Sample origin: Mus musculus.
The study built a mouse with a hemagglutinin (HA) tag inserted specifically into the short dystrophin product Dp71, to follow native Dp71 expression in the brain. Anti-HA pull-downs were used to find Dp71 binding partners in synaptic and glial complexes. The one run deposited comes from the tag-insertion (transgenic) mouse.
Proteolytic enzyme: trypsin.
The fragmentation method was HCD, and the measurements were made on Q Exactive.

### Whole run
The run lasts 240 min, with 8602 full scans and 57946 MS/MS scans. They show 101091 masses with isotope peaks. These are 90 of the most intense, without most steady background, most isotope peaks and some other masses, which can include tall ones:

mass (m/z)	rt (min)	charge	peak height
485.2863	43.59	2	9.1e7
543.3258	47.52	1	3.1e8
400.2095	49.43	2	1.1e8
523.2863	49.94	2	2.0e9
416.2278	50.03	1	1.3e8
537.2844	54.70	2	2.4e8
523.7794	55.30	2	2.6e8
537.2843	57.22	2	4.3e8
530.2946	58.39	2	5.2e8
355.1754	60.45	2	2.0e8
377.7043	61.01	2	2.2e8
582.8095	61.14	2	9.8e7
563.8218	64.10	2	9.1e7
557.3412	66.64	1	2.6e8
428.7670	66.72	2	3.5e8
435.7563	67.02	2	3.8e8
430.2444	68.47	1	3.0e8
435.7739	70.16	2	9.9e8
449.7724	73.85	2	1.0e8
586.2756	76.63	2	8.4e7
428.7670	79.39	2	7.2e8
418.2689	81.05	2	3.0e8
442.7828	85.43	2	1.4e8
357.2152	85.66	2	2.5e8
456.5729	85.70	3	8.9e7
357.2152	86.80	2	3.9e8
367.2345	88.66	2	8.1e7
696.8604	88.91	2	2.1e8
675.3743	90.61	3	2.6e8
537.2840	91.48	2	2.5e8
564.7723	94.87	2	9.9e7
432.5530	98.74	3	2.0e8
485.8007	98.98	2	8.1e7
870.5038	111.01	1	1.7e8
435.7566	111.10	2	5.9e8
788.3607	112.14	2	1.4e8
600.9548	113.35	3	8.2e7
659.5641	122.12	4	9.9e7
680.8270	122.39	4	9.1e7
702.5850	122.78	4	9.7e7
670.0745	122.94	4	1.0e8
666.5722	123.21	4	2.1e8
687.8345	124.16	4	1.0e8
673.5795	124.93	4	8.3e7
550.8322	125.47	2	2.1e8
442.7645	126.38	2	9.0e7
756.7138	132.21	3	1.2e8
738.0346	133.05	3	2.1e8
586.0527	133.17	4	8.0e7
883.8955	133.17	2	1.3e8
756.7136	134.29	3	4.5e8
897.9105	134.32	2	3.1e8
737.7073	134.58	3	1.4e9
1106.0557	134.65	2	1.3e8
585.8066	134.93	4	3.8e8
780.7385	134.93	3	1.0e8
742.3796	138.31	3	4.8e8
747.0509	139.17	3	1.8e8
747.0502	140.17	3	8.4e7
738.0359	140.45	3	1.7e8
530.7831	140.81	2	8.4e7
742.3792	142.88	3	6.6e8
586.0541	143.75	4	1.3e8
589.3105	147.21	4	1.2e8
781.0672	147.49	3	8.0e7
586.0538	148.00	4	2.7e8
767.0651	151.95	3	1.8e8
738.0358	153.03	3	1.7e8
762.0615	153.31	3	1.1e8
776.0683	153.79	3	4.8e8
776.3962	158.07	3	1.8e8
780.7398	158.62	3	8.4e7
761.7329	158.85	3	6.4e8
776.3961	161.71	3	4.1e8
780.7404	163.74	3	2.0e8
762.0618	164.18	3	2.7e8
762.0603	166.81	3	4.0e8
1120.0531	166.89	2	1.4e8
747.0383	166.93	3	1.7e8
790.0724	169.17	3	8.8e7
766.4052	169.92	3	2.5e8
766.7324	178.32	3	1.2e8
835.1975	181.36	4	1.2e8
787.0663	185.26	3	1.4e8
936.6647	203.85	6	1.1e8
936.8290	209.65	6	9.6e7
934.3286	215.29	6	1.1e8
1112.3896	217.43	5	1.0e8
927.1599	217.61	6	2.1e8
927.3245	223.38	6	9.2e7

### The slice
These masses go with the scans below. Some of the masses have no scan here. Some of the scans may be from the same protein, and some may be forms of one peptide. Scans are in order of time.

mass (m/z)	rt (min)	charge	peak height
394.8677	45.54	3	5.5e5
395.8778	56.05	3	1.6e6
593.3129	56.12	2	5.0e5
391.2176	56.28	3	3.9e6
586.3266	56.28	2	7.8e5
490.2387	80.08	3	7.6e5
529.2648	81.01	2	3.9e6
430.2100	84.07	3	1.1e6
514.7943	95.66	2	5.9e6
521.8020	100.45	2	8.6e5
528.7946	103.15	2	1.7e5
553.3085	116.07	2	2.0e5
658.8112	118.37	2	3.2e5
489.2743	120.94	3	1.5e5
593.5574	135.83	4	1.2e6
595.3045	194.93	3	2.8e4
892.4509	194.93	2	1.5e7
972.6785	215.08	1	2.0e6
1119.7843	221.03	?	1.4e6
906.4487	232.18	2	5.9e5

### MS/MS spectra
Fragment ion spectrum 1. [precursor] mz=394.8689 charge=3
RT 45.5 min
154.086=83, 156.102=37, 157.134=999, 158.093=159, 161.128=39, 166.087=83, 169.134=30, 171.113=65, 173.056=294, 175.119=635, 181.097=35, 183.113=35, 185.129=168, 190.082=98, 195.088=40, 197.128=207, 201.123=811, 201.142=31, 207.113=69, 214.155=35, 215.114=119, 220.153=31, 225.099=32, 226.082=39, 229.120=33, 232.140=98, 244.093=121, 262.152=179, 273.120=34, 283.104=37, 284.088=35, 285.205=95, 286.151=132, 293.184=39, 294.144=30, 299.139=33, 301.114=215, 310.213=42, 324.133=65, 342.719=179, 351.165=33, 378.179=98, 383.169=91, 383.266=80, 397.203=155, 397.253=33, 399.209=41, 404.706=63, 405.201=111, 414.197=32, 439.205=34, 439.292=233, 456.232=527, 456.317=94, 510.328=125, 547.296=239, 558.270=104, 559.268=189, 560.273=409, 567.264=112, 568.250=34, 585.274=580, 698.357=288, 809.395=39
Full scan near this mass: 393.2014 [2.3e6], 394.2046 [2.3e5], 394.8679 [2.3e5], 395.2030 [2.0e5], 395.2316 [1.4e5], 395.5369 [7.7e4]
Peptide: ALGDQLEGHSR [99%]
From: OTU domain-containing protein 3 (Otud3, B1AZ99)
Explained peaks: 157.13 [a2], 158.09 [y1-NH3], 171.11 [internal-LG], 173.06 [internal-GD], 175.12 [y1], 185.13 [b2], 195.09 [internal-GH], 214.16 [a3], 225.10 [internal-HS], 244.09 [internal-DQ], 262.15 [y2], 301.11 [internal-GDQ], 324.13 [internal-EGH], 399.21 [y3], 404.71 [y7-H2O 2+], 405.20 [y7-NH3 2+], 414.20 [internal-LGDQ], 439.21 [y4-NH3], 456.23 [y4], 567.26 [y5-H2O], 568.25 [y5-NH3], 585.27 [y5], 698.36 [y6], 809.40 [y7-NH3]

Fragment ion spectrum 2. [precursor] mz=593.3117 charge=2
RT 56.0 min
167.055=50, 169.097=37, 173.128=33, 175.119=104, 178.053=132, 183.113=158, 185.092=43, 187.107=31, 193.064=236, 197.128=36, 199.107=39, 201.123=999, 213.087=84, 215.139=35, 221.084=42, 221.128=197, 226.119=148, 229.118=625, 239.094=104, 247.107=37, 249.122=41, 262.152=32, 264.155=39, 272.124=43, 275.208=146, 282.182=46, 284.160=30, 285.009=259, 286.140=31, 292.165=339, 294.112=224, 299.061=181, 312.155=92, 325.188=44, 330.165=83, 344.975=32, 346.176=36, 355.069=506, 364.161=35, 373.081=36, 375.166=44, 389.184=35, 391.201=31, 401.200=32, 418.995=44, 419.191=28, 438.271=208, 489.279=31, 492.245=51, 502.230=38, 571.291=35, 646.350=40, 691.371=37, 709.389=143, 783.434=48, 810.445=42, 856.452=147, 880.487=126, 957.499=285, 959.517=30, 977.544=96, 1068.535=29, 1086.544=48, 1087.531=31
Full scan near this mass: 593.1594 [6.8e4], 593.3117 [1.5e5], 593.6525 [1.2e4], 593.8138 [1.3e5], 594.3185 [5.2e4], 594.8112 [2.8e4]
Peptide: VETFS[Formyl]GVYKK [85%]
From: Small ribosomal subunit protein eS7 (Rps7, P62082)
Explained peaks: 201.12 [a2], 229.12 [b2], 272.12 [internal-S[Formyl]GV], 275.21 [y2], 312.16 [b3-H2O], 330.17 [b3], 419.19 [internal-FS[Formyl]GV], 438.27 [y3], 691.37 [y6-H2O], 709.39 [y6], 856.45 [y7], 957.50 [y8], 1068.54 [y9-H2O], 1086.54 [y9]

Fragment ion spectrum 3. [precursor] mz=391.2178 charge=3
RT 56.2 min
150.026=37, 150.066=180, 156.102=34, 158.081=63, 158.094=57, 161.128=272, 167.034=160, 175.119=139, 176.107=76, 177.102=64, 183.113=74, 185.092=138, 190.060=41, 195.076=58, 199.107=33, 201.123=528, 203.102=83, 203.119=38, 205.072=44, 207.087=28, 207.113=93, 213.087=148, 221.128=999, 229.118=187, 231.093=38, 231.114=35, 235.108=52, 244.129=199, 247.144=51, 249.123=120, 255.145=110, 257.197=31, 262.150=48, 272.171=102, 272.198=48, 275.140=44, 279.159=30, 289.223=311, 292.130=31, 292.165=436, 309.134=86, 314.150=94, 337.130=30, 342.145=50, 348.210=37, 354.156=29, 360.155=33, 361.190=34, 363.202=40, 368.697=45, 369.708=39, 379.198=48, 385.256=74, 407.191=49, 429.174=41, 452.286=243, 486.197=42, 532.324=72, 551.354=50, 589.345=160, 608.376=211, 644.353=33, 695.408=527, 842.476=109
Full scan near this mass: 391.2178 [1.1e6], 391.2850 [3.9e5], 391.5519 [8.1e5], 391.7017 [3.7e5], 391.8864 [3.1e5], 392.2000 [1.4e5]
Compared with scan 2, the neutral mass is about 13.98 Da lighter. The peaks in common include that scan's b2. Moved by the same mass: that scan's y6 to 695.41, y7 to 842.48.
Peptide: VETFSGVYKK[Methyl] [50%] / VETFSGVYK[Methyl]K [35%]
From: Small ribosomal subunit protein eS7 (Rps7, P62082)
Explained peaks, assuming the first: 161.13 [y1], 201.12 [a2], 229.12 [b2], 244.13 [internal-SGV], 272.20 [y2-NH3], 289.22 [y2], 292.13 [internal-FSG], 348.21 [y6 2+], 407.19 [internal-SGVY], 452.29 [y3], 551.35 [y4], 608.38 [y5], 695.41 [y6], 842.48 [y7]

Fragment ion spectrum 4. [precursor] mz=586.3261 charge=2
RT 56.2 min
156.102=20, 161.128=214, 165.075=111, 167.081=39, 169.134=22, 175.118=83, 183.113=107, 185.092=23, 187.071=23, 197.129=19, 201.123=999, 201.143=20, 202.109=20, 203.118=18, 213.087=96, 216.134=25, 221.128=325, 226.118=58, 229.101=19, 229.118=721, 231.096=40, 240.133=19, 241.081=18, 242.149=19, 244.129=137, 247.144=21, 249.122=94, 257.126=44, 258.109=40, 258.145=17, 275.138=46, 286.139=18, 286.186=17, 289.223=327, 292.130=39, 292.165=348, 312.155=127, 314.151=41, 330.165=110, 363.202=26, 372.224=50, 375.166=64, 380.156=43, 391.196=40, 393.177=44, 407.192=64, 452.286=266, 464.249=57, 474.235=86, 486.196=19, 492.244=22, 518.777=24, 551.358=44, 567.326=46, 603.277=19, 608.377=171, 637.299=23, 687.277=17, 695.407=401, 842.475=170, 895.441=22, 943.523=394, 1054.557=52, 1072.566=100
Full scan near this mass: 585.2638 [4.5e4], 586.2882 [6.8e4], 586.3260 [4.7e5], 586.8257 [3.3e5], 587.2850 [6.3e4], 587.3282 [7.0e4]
Relative to scan 2, this peptide measures about 13.97 Da lighter. Recurring here: scan 2's b2 and b3. Moved by the same mass: that scan's y6 to 695.41, y7 to 842.48, y8 to 943.52, y9 to 1072.57.
Peptide: VETFSGVYKK[Methyl] [80%] / VETFSGVYK[Methyl]K [10%]
From: Small ribosomal subunit protein eS7 (Rps7, P62082)
Explained peaks, assuming the first: 161.13 [y1], 201.12 [a2], 213.09 [internal-ET-H2O], 221.13 [internal-TF-CO], 226.12 [internal-SGV-H2O], 229.12 [b2], 231.10 [internal-ET], 244.13 [internal-SGV], 249.12 [internal-TF], 289.22 [y2], 292.13 [internal-FSG], 292.17 [internal-YK], 312.16 [b3-H2O], 330.17 [b3], 391.20 [internal-FSGV], 393.18 [internal-TFSG], 407.19 [internal-SGVY], 452.29 [y3], 551.36 [y4], 603.28 [b6-H2O], 608.38 [y5], 695.41 [y6], 842.48 [y7], 943.52 [y8], 1054.56 [y9-H2O], 1072.57 [y9]

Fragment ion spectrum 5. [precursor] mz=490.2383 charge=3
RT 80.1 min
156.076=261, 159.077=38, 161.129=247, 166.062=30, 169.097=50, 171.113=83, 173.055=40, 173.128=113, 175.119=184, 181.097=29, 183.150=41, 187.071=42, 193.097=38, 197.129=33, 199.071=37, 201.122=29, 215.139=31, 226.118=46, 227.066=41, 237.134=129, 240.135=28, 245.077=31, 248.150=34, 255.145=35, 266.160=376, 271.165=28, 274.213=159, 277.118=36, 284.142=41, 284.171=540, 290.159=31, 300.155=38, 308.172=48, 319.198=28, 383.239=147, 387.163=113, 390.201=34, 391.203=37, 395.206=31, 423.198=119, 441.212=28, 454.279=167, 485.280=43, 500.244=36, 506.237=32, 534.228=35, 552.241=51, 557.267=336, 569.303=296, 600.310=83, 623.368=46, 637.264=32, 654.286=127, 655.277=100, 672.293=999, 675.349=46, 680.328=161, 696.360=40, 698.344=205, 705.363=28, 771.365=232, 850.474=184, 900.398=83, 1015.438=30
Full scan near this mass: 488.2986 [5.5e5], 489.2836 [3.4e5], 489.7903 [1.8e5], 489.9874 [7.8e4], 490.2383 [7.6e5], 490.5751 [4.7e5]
Peptide: DGLRDDVEDAVHK [99%]
From: OTU domain-containing protein 3 (Otud3, B1AZ99)
Explained peaks: 159.08 [internal-DA-CO], 171.11 [internal-GL], 173.06 [b2], 187.07 [internal-DA], 227.07 [internal-ED-H2O], 237.13 [internal-VH], 245.08 [internal-ED], 266.16 [y2-H2O], 284.17 [y2], 308.17 [internal-AVH], 383.24 [y3], 387.16 [internal-RDD], 390.20 [y7-H2O 2+], 423.20 [internal-DAVH], 454.28 [y4], 500.24 [internal-LRDD], 557.27 [b5], 569.30 [y5], 654.29 [b6-H2O], 672.29 [b6], 680.33 [y6-H2O], 698.34 [y6], 771.37 [b7], 900.40 [b8], 1015.44 [b9]

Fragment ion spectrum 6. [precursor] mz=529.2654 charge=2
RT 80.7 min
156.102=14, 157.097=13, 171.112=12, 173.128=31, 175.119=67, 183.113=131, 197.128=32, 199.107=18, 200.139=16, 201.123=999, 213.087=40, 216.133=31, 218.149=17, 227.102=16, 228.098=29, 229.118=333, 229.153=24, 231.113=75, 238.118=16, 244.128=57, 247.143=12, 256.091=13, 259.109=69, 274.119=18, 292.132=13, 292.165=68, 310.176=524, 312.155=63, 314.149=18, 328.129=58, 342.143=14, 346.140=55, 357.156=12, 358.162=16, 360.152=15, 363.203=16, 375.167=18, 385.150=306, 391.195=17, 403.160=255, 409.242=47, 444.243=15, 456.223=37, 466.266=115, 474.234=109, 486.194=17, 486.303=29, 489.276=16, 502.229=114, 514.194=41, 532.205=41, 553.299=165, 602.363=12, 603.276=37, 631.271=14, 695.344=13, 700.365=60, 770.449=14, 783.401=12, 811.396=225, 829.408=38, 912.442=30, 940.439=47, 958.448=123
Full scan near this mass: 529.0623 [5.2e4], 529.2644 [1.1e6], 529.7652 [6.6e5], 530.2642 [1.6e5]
Relative to scan 2, this peptide measures about 128.09 Da lighter. Shared peaks include scan 2's b2. Moved by the same mass: scan 2's y3 to 310.18 (y2 here), y8 to 829.41 (y7 here), y9 to 958.45 (y8 here).
Peptide: VET[Formyl]FSGVYK [90%]
From: Small ribosomal subunit protein eS7 (Rps7, P62082)
Explained peaks: 157.10 [internal-GV], 201.12 [a2], 229.12 [b2], 244.13 [internal-SGV], 292.17 [y2-H2O], 310.18 [y2], 358.16 [b3], 391.20 [internal-FSGV], 409.24 [y3], 466.27 [y4], 553.30 [y5], 631.27 [b6-H2O], 700.37 [y6], 811.40 [y7-H2O], 829.41 [y7], 940.44 [y8-H2O], 958.45 [y8]

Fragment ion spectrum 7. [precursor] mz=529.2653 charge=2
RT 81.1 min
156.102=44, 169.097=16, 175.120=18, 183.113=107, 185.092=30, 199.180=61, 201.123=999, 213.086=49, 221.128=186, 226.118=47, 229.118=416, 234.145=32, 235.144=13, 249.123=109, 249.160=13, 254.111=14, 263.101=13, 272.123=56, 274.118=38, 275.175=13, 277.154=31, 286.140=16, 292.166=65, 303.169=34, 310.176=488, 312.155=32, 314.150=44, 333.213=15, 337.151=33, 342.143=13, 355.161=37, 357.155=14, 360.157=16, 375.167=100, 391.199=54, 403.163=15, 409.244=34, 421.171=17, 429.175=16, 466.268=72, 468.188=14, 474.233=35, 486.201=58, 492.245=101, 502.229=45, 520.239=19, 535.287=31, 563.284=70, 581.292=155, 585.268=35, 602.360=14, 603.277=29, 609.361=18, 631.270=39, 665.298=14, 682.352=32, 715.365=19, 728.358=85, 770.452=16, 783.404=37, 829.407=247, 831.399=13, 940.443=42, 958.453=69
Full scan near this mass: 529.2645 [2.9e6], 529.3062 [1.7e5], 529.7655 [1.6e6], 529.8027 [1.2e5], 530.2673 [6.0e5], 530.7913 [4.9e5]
The same precursor as scan 6 and at about the same time. A modification may sit on another residue here, which would move the fragments between the two sites. The peaks in common include that scan's b2, y2, y3, y4, y7 and y8.
Peptide: VETFS[Formyl]GVYK [90%]
From: Small ribosomal subunit protein eS7 (Rps7, P62082)
Explained peaks: 201.12 [a2], 221.13 [internal-TF-CO], 229.12 [b2], 249.12 [internal-TF], 254.11 [internal-S[Formyl]GV-H2O], 263.10 [internal-FS[Formyl]], 272.12 [internal-S[Formyl]GV], 292.17 [y2-H2O], 310.18 [y2], 312.16 [b3-H2O], 409.24 [y3], 421.17 [internal-TFS[Formyl]G], 466.27 [y4], 563.28 [y5-H2O], 581.29 [y5], 631.27 [b6-H2O], 728.36 [y6], 829.41 [y7], 940.44 [y8-H2O], 958.45 [y8]

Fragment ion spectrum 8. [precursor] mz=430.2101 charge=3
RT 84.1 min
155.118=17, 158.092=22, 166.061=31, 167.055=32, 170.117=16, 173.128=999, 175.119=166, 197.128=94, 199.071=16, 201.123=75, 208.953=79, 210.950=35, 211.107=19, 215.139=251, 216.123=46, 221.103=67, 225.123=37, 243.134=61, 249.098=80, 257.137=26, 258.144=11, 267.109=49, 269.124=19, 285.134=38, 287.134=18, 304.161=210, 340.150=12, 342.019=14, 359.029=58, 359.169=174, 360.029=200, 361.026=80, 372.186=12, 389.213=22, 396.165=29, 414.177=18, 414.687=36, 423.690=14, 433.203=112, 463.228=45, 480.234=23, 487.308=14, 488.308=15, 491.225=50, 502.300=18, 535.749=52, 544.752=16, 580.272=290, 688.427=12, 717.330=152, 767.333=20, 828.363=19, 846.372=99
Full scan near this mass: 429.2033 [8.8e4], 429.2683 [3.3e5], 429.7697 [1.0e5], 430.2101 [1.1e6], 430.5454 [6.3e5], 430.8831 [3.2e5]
Peptide: SIELEHFEER [99%]
From: Serine/threonine-protein kinase DCLK2 (Dclk2, Q6PGN3)
Explained peaks: 158.09 [y1-NH3], 173.13 [a2], 175.12 [y1], 201.12 [b2], 215.14 [internal-IE-CO], 225.12 [internal-IE-H2O], 243.13 [internal-IE], 249.10 [internal-EH-H2O], 257.14 [internal-HF-CO], 267.11 [internal-EH], 285.13 [internal-HF], 287.13 [y2-NH3], 304.16 [y2], 359.17 [y5 2+], 396.17 [internal-EHF-H2O], 414.18 [internal-EHF], 414.69 [y6-H2O 2+], 423.69 [y6 2+], 433.20 [y3], 480.23 [y7 2+], 535.75 [y8-H2O 2+], 544.75 [y8 2+], 580.27 [y4], 717.33 [y5], 828.36 [y6-H2O], 846.37 [y6]

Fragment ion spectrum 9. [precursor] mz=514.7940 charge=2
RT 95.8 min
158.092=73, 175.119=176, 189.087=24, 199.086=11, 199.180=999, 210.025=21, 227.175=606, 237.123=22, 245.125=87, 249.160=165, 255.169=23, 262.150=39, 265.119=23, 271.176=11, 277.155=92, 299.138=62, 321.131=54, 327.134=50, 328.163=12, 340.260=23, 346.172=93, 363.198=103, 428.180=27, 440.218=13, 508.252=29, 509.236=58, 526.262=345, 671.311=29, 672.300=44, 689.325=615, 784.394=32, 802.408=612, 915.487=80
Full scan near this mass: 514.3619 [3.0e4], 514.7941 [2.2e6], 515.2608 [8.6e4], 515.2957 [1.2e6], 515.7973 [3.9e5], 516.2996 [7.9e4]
Peptide: LLIYYTSR [99%]
From: Ig kappa chain V-V region HP R16.7 (P01644)
Explained peaks: 158.09 [y1-NH3], 175.12 [y1], 189.09 [internal-TS], 199.18 [a2], 227.18 [b2], 237.12 [internal-YT-CO], 245.13 [y2-NH3], 249.16 [internal-IY-CO], 262.15 [y2], 265.12 [internal-YT], 277.16 [internal-IY], 299.14 [internal-YY-CO], 327.13 [internal-YY], 340.26 [b3], 346.17 [y3-NH3], 363.20 [y3], 428.18 [internal-YYT], 440.22 [internal-IYY], 508.25 [y4-H2O], 509.24 [y4-NH3], 526.26 [y4], 671.31 [y5-H2O], 672.30 [y5-NH3], 689.33 [y5], 784.39 [y6-H2O], 802.41 [y6], 915.49 [y7]

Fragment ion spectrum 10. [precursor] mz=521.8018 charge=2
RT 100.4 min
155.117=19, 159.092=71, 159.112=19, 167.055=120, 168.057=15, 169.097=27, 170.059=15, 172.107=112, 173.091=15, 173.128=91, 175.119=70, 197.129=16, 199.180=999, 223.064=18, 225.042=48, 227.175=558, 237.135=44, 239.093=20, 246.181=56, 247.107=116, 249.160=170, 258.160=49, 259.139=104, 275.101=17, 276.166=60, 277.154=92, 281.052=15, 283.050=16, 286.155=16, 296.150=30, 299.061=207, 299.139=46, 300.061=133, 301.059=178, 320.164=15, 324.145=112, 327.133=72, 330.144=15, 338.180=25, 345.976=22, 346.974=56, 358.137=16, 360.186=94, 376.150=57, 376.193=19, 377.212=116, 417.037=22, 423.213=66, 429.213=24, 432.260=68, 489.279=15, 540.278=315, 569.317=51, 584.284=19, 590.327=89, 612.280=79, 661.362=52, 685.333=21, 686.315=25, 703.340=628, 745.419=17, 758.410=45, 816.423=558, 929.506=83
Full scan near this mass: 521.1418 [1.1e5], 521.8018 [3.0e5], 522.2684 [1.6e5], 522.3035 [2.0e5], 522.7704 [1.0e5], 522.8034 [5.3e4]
Compared with scan 9, the neutral mass is about 14.02 Da heavier. Recurring here: scan 9's b2. Moved by the same mass: that scan's y2 to 276.17, y3 to 377.21, y4 to 540.28, y5 to 703.34, y6 to 816.42.
Peptide: LLIYYTSR[Methyl] [85%]
From: Ig kappa chain V-V region HP R16.7 (P01644)
Explained peaks: 172.11 [y1-NH3], 199.18 [a2], 227.18 [b2], 249.16 [internal-IY-CO], 259.14 [y2-NH3], 276.17 [y2], 277.15 [internal-IY], 299.14 [internal-YY-CO], 327.13 [internal-YY], 360.19 [y3-NH3], 377.21 [y3], 540.28 [y4], 685.33 [y5-H2O], 686.32 [y5-NH3], 703.34 [y5], 816.42 [y6], 929.51 [y7]

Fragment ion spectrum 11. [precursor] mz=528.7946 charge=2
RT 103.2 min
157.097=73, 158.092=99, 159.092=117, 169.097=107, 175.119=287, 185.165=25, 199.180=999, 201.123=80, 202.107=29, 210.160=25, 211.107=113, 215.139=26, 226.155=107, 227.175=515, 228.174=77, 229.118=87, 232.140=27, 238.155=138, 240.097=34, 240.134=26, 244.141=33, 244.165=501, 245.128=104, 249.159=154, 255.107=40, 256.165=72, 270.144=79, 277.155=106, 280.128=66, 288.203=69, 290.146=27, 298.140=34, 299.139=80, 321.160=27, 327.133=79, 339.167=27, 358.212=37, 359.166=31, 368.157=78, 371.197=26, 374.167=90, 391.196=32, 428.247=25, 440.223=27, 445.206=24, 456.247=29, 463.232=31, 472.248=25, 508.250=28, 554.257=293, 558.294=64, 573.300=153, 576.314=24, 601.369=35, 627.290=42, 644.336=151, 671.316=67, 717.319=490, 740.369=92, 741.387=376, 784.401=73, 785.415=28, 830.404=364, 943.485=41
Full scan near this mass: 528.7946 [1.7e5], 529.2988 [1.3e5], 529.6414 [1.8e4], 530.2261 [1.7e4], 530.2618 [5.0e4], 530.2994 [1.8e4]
Compared with scan 9, this peptide measures about 28.00 Da heavier. The peaks in common include scan 9's b2 and y1. Shifted by that mass: scan 9's y2 to 290.15, y3 to 391.20, y4 to 554.26, y5 to 717.32, y6 to 830.40.
Peptide: LLIYYTS[Formyl]R [80%] / LLIYYT[Formyl]SR [10%]
From: Ig kappa chain V-V region HP R16.7 (P01644)
Explained peaks, assuming the first: 158.09 [y1-NH3], 175.12 [y1], 199.18 [a2], 227.18 [b2], 249.16 [internal-IY-CO], 277.16 [internal-IY], 290.15 [y2], 299.14 [internal-YY-CO], 327.13 [internal-YY], 359.17 [y5 2+], 374.17 [y3-NH3], 391.20 [y3], 472.25 [y7 2+], 554.26 [y4], 717.32 [y5], 830.40 [y6], 943.49 [y7]

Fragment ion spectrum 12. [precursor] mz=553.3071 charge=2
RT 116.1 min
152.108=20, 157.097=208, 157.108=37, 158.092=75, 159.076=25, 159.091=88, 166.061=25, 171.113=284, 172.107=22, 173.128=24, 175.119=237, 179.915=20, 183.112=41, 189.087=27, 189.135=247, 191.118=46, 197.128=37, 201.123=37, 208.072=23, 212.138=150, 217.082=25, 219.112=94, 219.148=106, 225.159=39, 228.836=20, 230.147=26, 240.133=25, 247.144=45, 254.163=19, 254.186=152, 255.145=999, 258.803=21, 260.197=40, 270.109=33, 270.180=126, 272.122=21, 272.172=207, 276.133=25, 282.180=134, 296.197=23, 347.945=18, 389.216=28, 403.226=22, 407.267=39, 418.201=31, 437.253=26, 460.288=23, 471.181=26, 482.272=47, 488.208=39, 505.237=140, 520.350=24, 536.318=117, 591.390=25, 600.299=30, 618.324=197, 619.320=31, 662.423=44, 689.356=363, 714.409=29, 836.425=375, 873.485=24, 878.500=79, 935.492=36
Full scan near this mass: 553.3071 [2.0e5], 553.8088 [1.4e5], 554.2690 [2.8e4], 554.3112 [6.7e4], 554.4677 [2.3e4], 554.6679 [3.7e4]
Peptide: GLVFAISND[Methyl]R [55%] / GLVFAISNDR[Methyl] [35%]
From: Serine/threonine-protein kinase DCLK2 (Dclk2, Q6PGN3)
Explained peaks, assuming the first: 157.11 [y1-H2O], 158.09 [y1-NH3], 171.11 [b2], 175.12 [y1], 270.18 [b3], 418.20 [y3], 488.21 [y4-NH3], 505.24 [y4], 618.32 [y5], 689.36 [y6], 836.43 [y7], 935.49 [y8]

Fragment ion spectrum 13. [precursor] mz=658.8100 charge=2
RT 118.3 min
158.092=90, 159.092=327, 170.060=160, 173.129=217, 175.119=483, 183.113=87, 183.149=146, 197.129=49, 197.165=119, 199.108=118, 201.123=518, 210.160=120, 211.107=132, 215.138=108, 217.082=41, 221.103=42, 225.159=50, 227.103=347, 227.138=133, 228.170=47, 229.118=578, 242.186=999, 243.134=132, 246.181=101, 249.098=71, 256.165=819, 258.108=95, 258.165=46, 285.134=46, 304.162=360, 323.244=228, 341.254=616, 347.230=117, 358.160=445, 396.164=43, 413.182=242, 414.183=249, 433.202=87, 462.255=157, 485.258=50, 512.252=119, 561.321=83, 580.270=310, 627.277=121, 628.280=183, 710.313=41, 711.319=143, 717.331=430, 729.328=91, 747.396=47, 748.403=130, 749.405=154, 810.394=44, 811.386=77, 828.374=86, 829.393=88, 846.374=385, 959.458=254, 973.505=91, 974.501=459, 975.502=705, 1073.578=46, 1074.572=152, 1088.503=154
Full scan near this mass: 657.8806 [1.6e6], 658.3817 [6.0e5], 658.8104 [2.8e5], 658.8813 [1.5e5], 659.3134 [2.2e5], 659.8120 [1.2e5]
Against scan 8, the neutral mass is about 28.00 Da heavier. Recurring here: that scan's y1, y2, y3, y4, y5 and y6. Moved by the same mass: scan 8's b2 to 229.12.
Peptide: [Formyl]-SIELEHFEER [80%] / S[Formyl]IELEHFEER [10%]
From: Serine/threonine-protein kinase DCLK2 (Dclk2, Q6PGN3)
Explained peaks, assuming the first: 158.09 [y1-NH3], 175.12 [y1], 201.12 [a2], 211.11 [b2-H2O], 229.12 [b2], 304.16 [y2], 358.16 [b3], 433.20 [y3], 485.26 [internal-IELE], 580.27 [y4], 717.33 [y5], 846.37 [y6], 959.46 [y7], 1088.50 [y8]

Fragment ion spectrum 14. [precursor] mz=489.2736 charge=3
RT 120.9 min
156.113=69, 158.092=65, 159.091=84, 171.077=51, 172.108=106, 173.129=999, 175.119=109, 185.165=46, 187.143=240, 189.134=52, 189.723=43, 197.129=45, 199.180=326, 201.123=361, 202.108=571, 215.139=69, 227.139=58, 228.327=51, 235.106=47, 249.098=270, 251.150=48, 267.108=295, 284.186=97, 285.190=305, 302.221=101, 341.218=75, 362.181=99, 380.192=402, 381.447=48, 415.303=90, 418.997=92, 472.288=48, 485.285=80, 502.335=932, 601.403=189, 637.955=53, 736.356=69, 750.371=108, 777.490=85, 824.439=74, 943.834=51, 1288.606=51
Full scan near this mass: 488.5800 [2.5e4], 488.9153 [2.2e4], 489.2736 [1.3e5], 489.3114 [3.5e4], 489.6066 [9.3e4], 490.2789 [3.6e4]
Peptide: EHLIENEVSILR[Methyl] [90%]
From: Serine/threonine-protein kinase DCLK2 (Dclk2, Q6PGN3)
Explained peaks: 172.11 [y1-NH3], 173.13 [internal-SI-CO], 189.13 [y1], 201.12 [internal-SI], 249.10 [b2-H2O], 251.15 [internal-HL], 267.11 [b2], 285.19 [y2-NH3], 302.22 [y2], 362.18 [b3-H2O], 380.19 [b3], 415.30 [y3], 502.34 [y4], 601.40 [y5], 736.36 [b6]

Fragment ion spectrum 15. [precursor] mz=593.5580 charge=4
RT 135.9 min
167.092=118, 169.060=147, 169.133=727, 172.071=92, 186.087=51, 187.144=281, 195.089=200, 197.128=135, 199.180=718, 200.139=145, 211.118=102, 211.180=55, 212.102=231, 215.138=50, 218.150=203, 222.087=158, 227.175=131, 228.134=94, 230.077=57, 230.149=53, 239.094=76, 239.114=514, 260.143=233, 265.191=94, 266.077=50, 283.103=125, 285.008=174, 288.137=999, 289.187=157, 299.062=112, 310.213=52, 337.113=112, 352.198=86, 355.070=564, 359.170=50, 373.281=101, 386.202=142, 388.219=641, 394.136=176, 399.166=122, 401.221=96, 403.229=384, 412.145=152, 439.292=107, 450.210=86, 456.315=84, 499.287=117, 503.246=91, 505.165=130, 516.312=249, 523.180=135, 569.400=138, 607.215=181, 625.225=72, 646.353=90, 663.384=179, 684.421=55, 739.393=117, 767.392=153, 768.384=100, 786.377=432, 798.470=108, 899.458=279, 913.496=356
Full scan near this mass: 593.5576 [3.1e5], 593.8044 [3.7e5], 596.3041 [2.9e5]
Peptide: no reliable match

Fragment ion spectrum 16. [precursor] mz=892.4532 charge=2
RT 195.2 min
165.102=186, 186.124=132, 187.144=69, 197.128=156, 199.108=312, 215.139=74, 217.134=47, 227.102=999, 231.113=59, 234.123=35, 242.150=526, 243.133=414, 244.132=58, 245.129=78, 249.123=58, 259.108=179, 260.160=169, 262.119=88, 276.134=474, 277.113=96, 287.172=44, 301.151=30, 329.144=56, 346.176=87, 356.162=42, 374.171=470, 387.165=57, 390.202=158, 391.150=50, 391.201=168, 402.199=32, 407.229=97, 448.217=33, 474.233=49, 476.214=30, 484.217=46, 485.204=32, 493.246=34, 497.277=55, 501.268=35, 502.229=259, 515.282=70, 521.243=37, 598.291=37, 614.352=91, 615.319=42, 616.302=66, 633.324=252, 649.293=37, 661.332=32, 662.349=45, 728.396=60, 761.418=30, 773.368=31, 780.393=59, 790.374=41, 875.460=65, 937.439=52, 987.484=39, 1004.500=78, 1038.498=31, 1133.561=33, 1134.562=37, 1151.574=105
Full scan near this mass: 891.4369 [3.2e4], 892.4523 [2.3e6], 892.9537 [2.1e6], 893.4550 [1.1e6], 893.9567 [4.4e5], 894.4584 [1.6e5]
Peptide: LTGKDVNFEFPEFQL [99%]
From: Small ribosomal subunit protein eS7 (Rps7, P62082)
Explained peaks: 187.14 [a2], 197.13 [b2-H2O], 215.14 [b2], 242.15 [y2-H2O], 243.13 [y2-NH3], 260.16 [y2], 287.17 [internal-TGK], 301.15 [internal-GKD], 329.14 [internal-DVN], 356.16 [internal-EFP-H2O], 374.17 [internal-EFP], 390.20 [y3-NH3], 402.20 [internal-TGKD], 407.23 [y3], 476.21 [internal-DVNF], 497.28 [b5-H2O], 502.23 [internal-PEFQ], 515.28 [b5], 521.24 [internal-FEFP], 614.35 [b6], 615.32 [y5-H2O], 616.30 [y5-NH3], 633.32 [y5], 728.40 [b7], 780.39 [y6], 875.46 [b8], 987.48 [b9-NH3], 1004.50 [b9], 1038.50 [y8-H2O], 1133.56 [b10-H2O], 1134.56 [b10-H2O 13C], 1151.57 [b10]

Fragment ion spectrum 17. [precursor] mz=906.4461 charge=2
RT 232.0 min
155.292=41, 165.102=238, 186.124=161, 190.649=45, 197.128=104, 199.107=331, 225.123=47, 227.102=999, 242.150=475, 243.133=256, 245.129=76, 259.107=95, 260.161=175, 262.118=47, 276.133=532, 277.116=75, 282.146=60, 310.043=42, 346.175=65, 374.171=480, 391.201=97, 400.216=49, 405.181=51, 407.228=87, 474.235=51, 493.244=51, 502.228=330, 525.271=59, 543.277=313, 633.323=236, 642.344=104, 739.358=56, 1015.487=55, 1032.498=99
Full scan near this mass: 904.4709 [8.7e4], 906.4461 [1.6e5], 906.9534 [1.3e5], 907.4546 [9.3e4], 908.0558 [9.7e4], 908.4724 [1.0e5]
Relative to scan 16, this peptide measures about 27.99 Da heavier. Shared peaks include that scan's y2, y3 and y5. Shifted by that mass: that scan's b5 to 543.28, b6 to 642.34, b9 to 1032.50.
Peptide: [Formyl]-LTGKDVNFEFPEFQL [80%]
From: Small ribosomal subunit protein eS7 (Rps7, P62082), if the peptide is right
Explained peaks: 225.12 [b2-H2O], 242.15 [y2-H2O], 243.13 [b2], 260.16 [y2], 282.15 [b3-H2O], 374.17 [internal-EFP], 400.22 [internal-GKDV], 407.23 [y3], 502.23 [internal-PEFQ], 525.27 [b5-H2O], 543.28 [b5], 633.32 [y5], 642.34 [b6], 739.36 [b7-NH3], 1032.50 [b9]

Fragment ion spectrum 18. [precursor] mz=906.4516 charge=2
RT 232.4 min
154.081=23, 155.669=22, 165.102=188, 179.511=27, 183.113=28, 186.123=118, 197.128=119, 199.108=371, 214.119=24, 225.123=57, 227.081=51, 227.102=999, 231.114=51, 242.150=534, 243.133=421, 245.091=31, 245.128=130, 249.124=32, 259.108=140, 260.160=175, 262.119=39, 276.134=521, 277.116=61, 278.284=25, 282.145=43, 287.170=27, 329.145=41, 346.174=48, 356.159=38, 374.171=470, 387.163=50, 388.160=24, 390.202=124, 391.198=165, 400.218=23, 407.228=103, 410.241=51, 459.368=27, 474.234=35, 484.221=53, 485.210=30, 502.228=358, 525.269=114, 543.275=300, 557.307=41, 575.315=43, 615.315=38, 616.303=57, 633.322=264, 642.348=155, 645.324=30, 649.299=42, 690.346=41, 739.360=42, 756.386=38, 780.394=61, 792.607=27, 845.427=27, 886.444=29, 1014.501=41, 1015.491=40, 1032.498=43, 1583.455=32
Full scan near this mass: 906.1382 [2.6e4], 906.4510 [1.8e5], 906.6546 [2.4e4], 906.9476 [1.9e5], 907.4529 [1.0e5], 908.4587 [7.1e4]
Against scan 16, this peptide measures about 28.00 Da heavier. Shared peaks include that scan's y2, y3, y5 and y6. Shifted by that mass: scan 16's b2 to 243.13, b5 to 543.28, b6 to 642.35, b7 to 756.39, b9 to 1032.50.
Peptide: [Formyl]-LTGKDVNFEFPEFQL [75%] / LTGK[Formyl]DVNFEFPEFQL [10%]
From: Small ribosomal subunit protein eS7 (Rps7, P62082)
Explained peaks, assuming the first: 225.12 [b2-H2O], 242.15 [y2-H2O], 243.13 [b2], 260.16 [y2], 282.15 [b3-H2O], 287.17 [internal-TGK], 329.15 [internal-DVN], 356.16 [internal-EFP-H2O], 374.17 [internal-EFP], 390.20 [y3-NH3], 400.22 [internal-GKDV], 407.23 [y3], 410.24 [b4-H2O], 502.23 [internal-PEFQ], 525.27 [b5-H2O], 543.28 [b5], 615.32 [y5-H2O], 633.32 [y5], 642.35 [b6], 739.36 [b7-NH3], 756.39 [b7], 780.39 [y6], 1032.50 [b9]

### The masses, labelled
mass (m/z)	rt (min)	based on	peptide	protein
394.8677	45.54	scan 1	ALGDQLEGHSR	Otud3
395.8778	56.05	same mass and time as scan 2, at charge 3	VETFS[Formyl]GVYKK	Rps7
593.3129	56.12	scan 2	VETFS[Formyl]GVYKK	Rps7
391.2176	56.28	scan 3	VETFSGVYKK[Methyl] (site uncertain)	Rps7
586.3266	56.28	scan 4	VETFSGVYKK[Methyl] (site uncertain)	Rps7
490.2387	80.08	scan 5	DGLRDDVEDAVHK	Otud3
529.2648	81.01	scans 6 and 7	VETFS[Formyl]GVYK	Rps7
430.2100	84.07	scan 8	SIELEHFEER	Dclk2
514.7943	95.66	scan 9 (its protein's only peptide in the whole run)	LLIYYTSR	Ig kappa chain V-V region HP R16.7 (P01644) (rests on one peptide)
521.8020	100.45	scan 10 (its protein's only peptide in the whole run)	LLIYYTSR[Methyl]	Ig kappa chain V-V region HP R16.7 (P01644) (rests on one peptide)
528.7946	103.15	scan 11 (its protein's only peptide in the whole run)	LLIYYTS[Formyl]R (site uncertain)	Ig kappa chain V-V region HP R16.7 (P01644) (rests on one peptide)
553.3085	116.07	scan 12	GLVFAISND[Methyl]R (site uncertain)	Dclk2
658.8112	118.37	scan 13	[Formyl]-SIELEHFEER (site uncertain)	Dclk2
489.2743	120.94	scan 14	EHLIENEVSILR[Methyl]	Dclk2
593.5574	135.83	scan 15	no label	-
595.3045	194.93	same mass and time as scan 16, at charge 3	LTGKDVNFEFPEFQL	Rps7
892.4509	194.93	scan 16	LTGKDVNFEFPEFQL	Rps7
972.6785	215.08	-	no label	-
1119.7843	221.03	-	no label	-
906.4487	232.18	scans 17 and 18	[Formyl]-LTGKDVNFEFPEFQL (uncertain)	Rps7, if the peptide is right

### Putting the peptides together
- Scans 1 and 5: 2 peptides of OTU domain-containing protein 3 (Otud3, B1AZ99). These scans cover residues 79-89 and 225-237 of its 396 residues.
- Scans 2, 3, 4, 6, 7, 16 and 18: 3 peptides of Small ribosomal subunit protein eS7 (Rps7, P62082). These scans cover residues 170-194 of its 194 residues. Scan 17 may belong here too.
- Scans 8, 12, 13 and 14: 3 peptides of Serine/threonine-protein kinase DCLK2 (Dclk2, Q6PGN3). These scans cover residues 6-15, 86-95 and 433-444 of its 756 residues.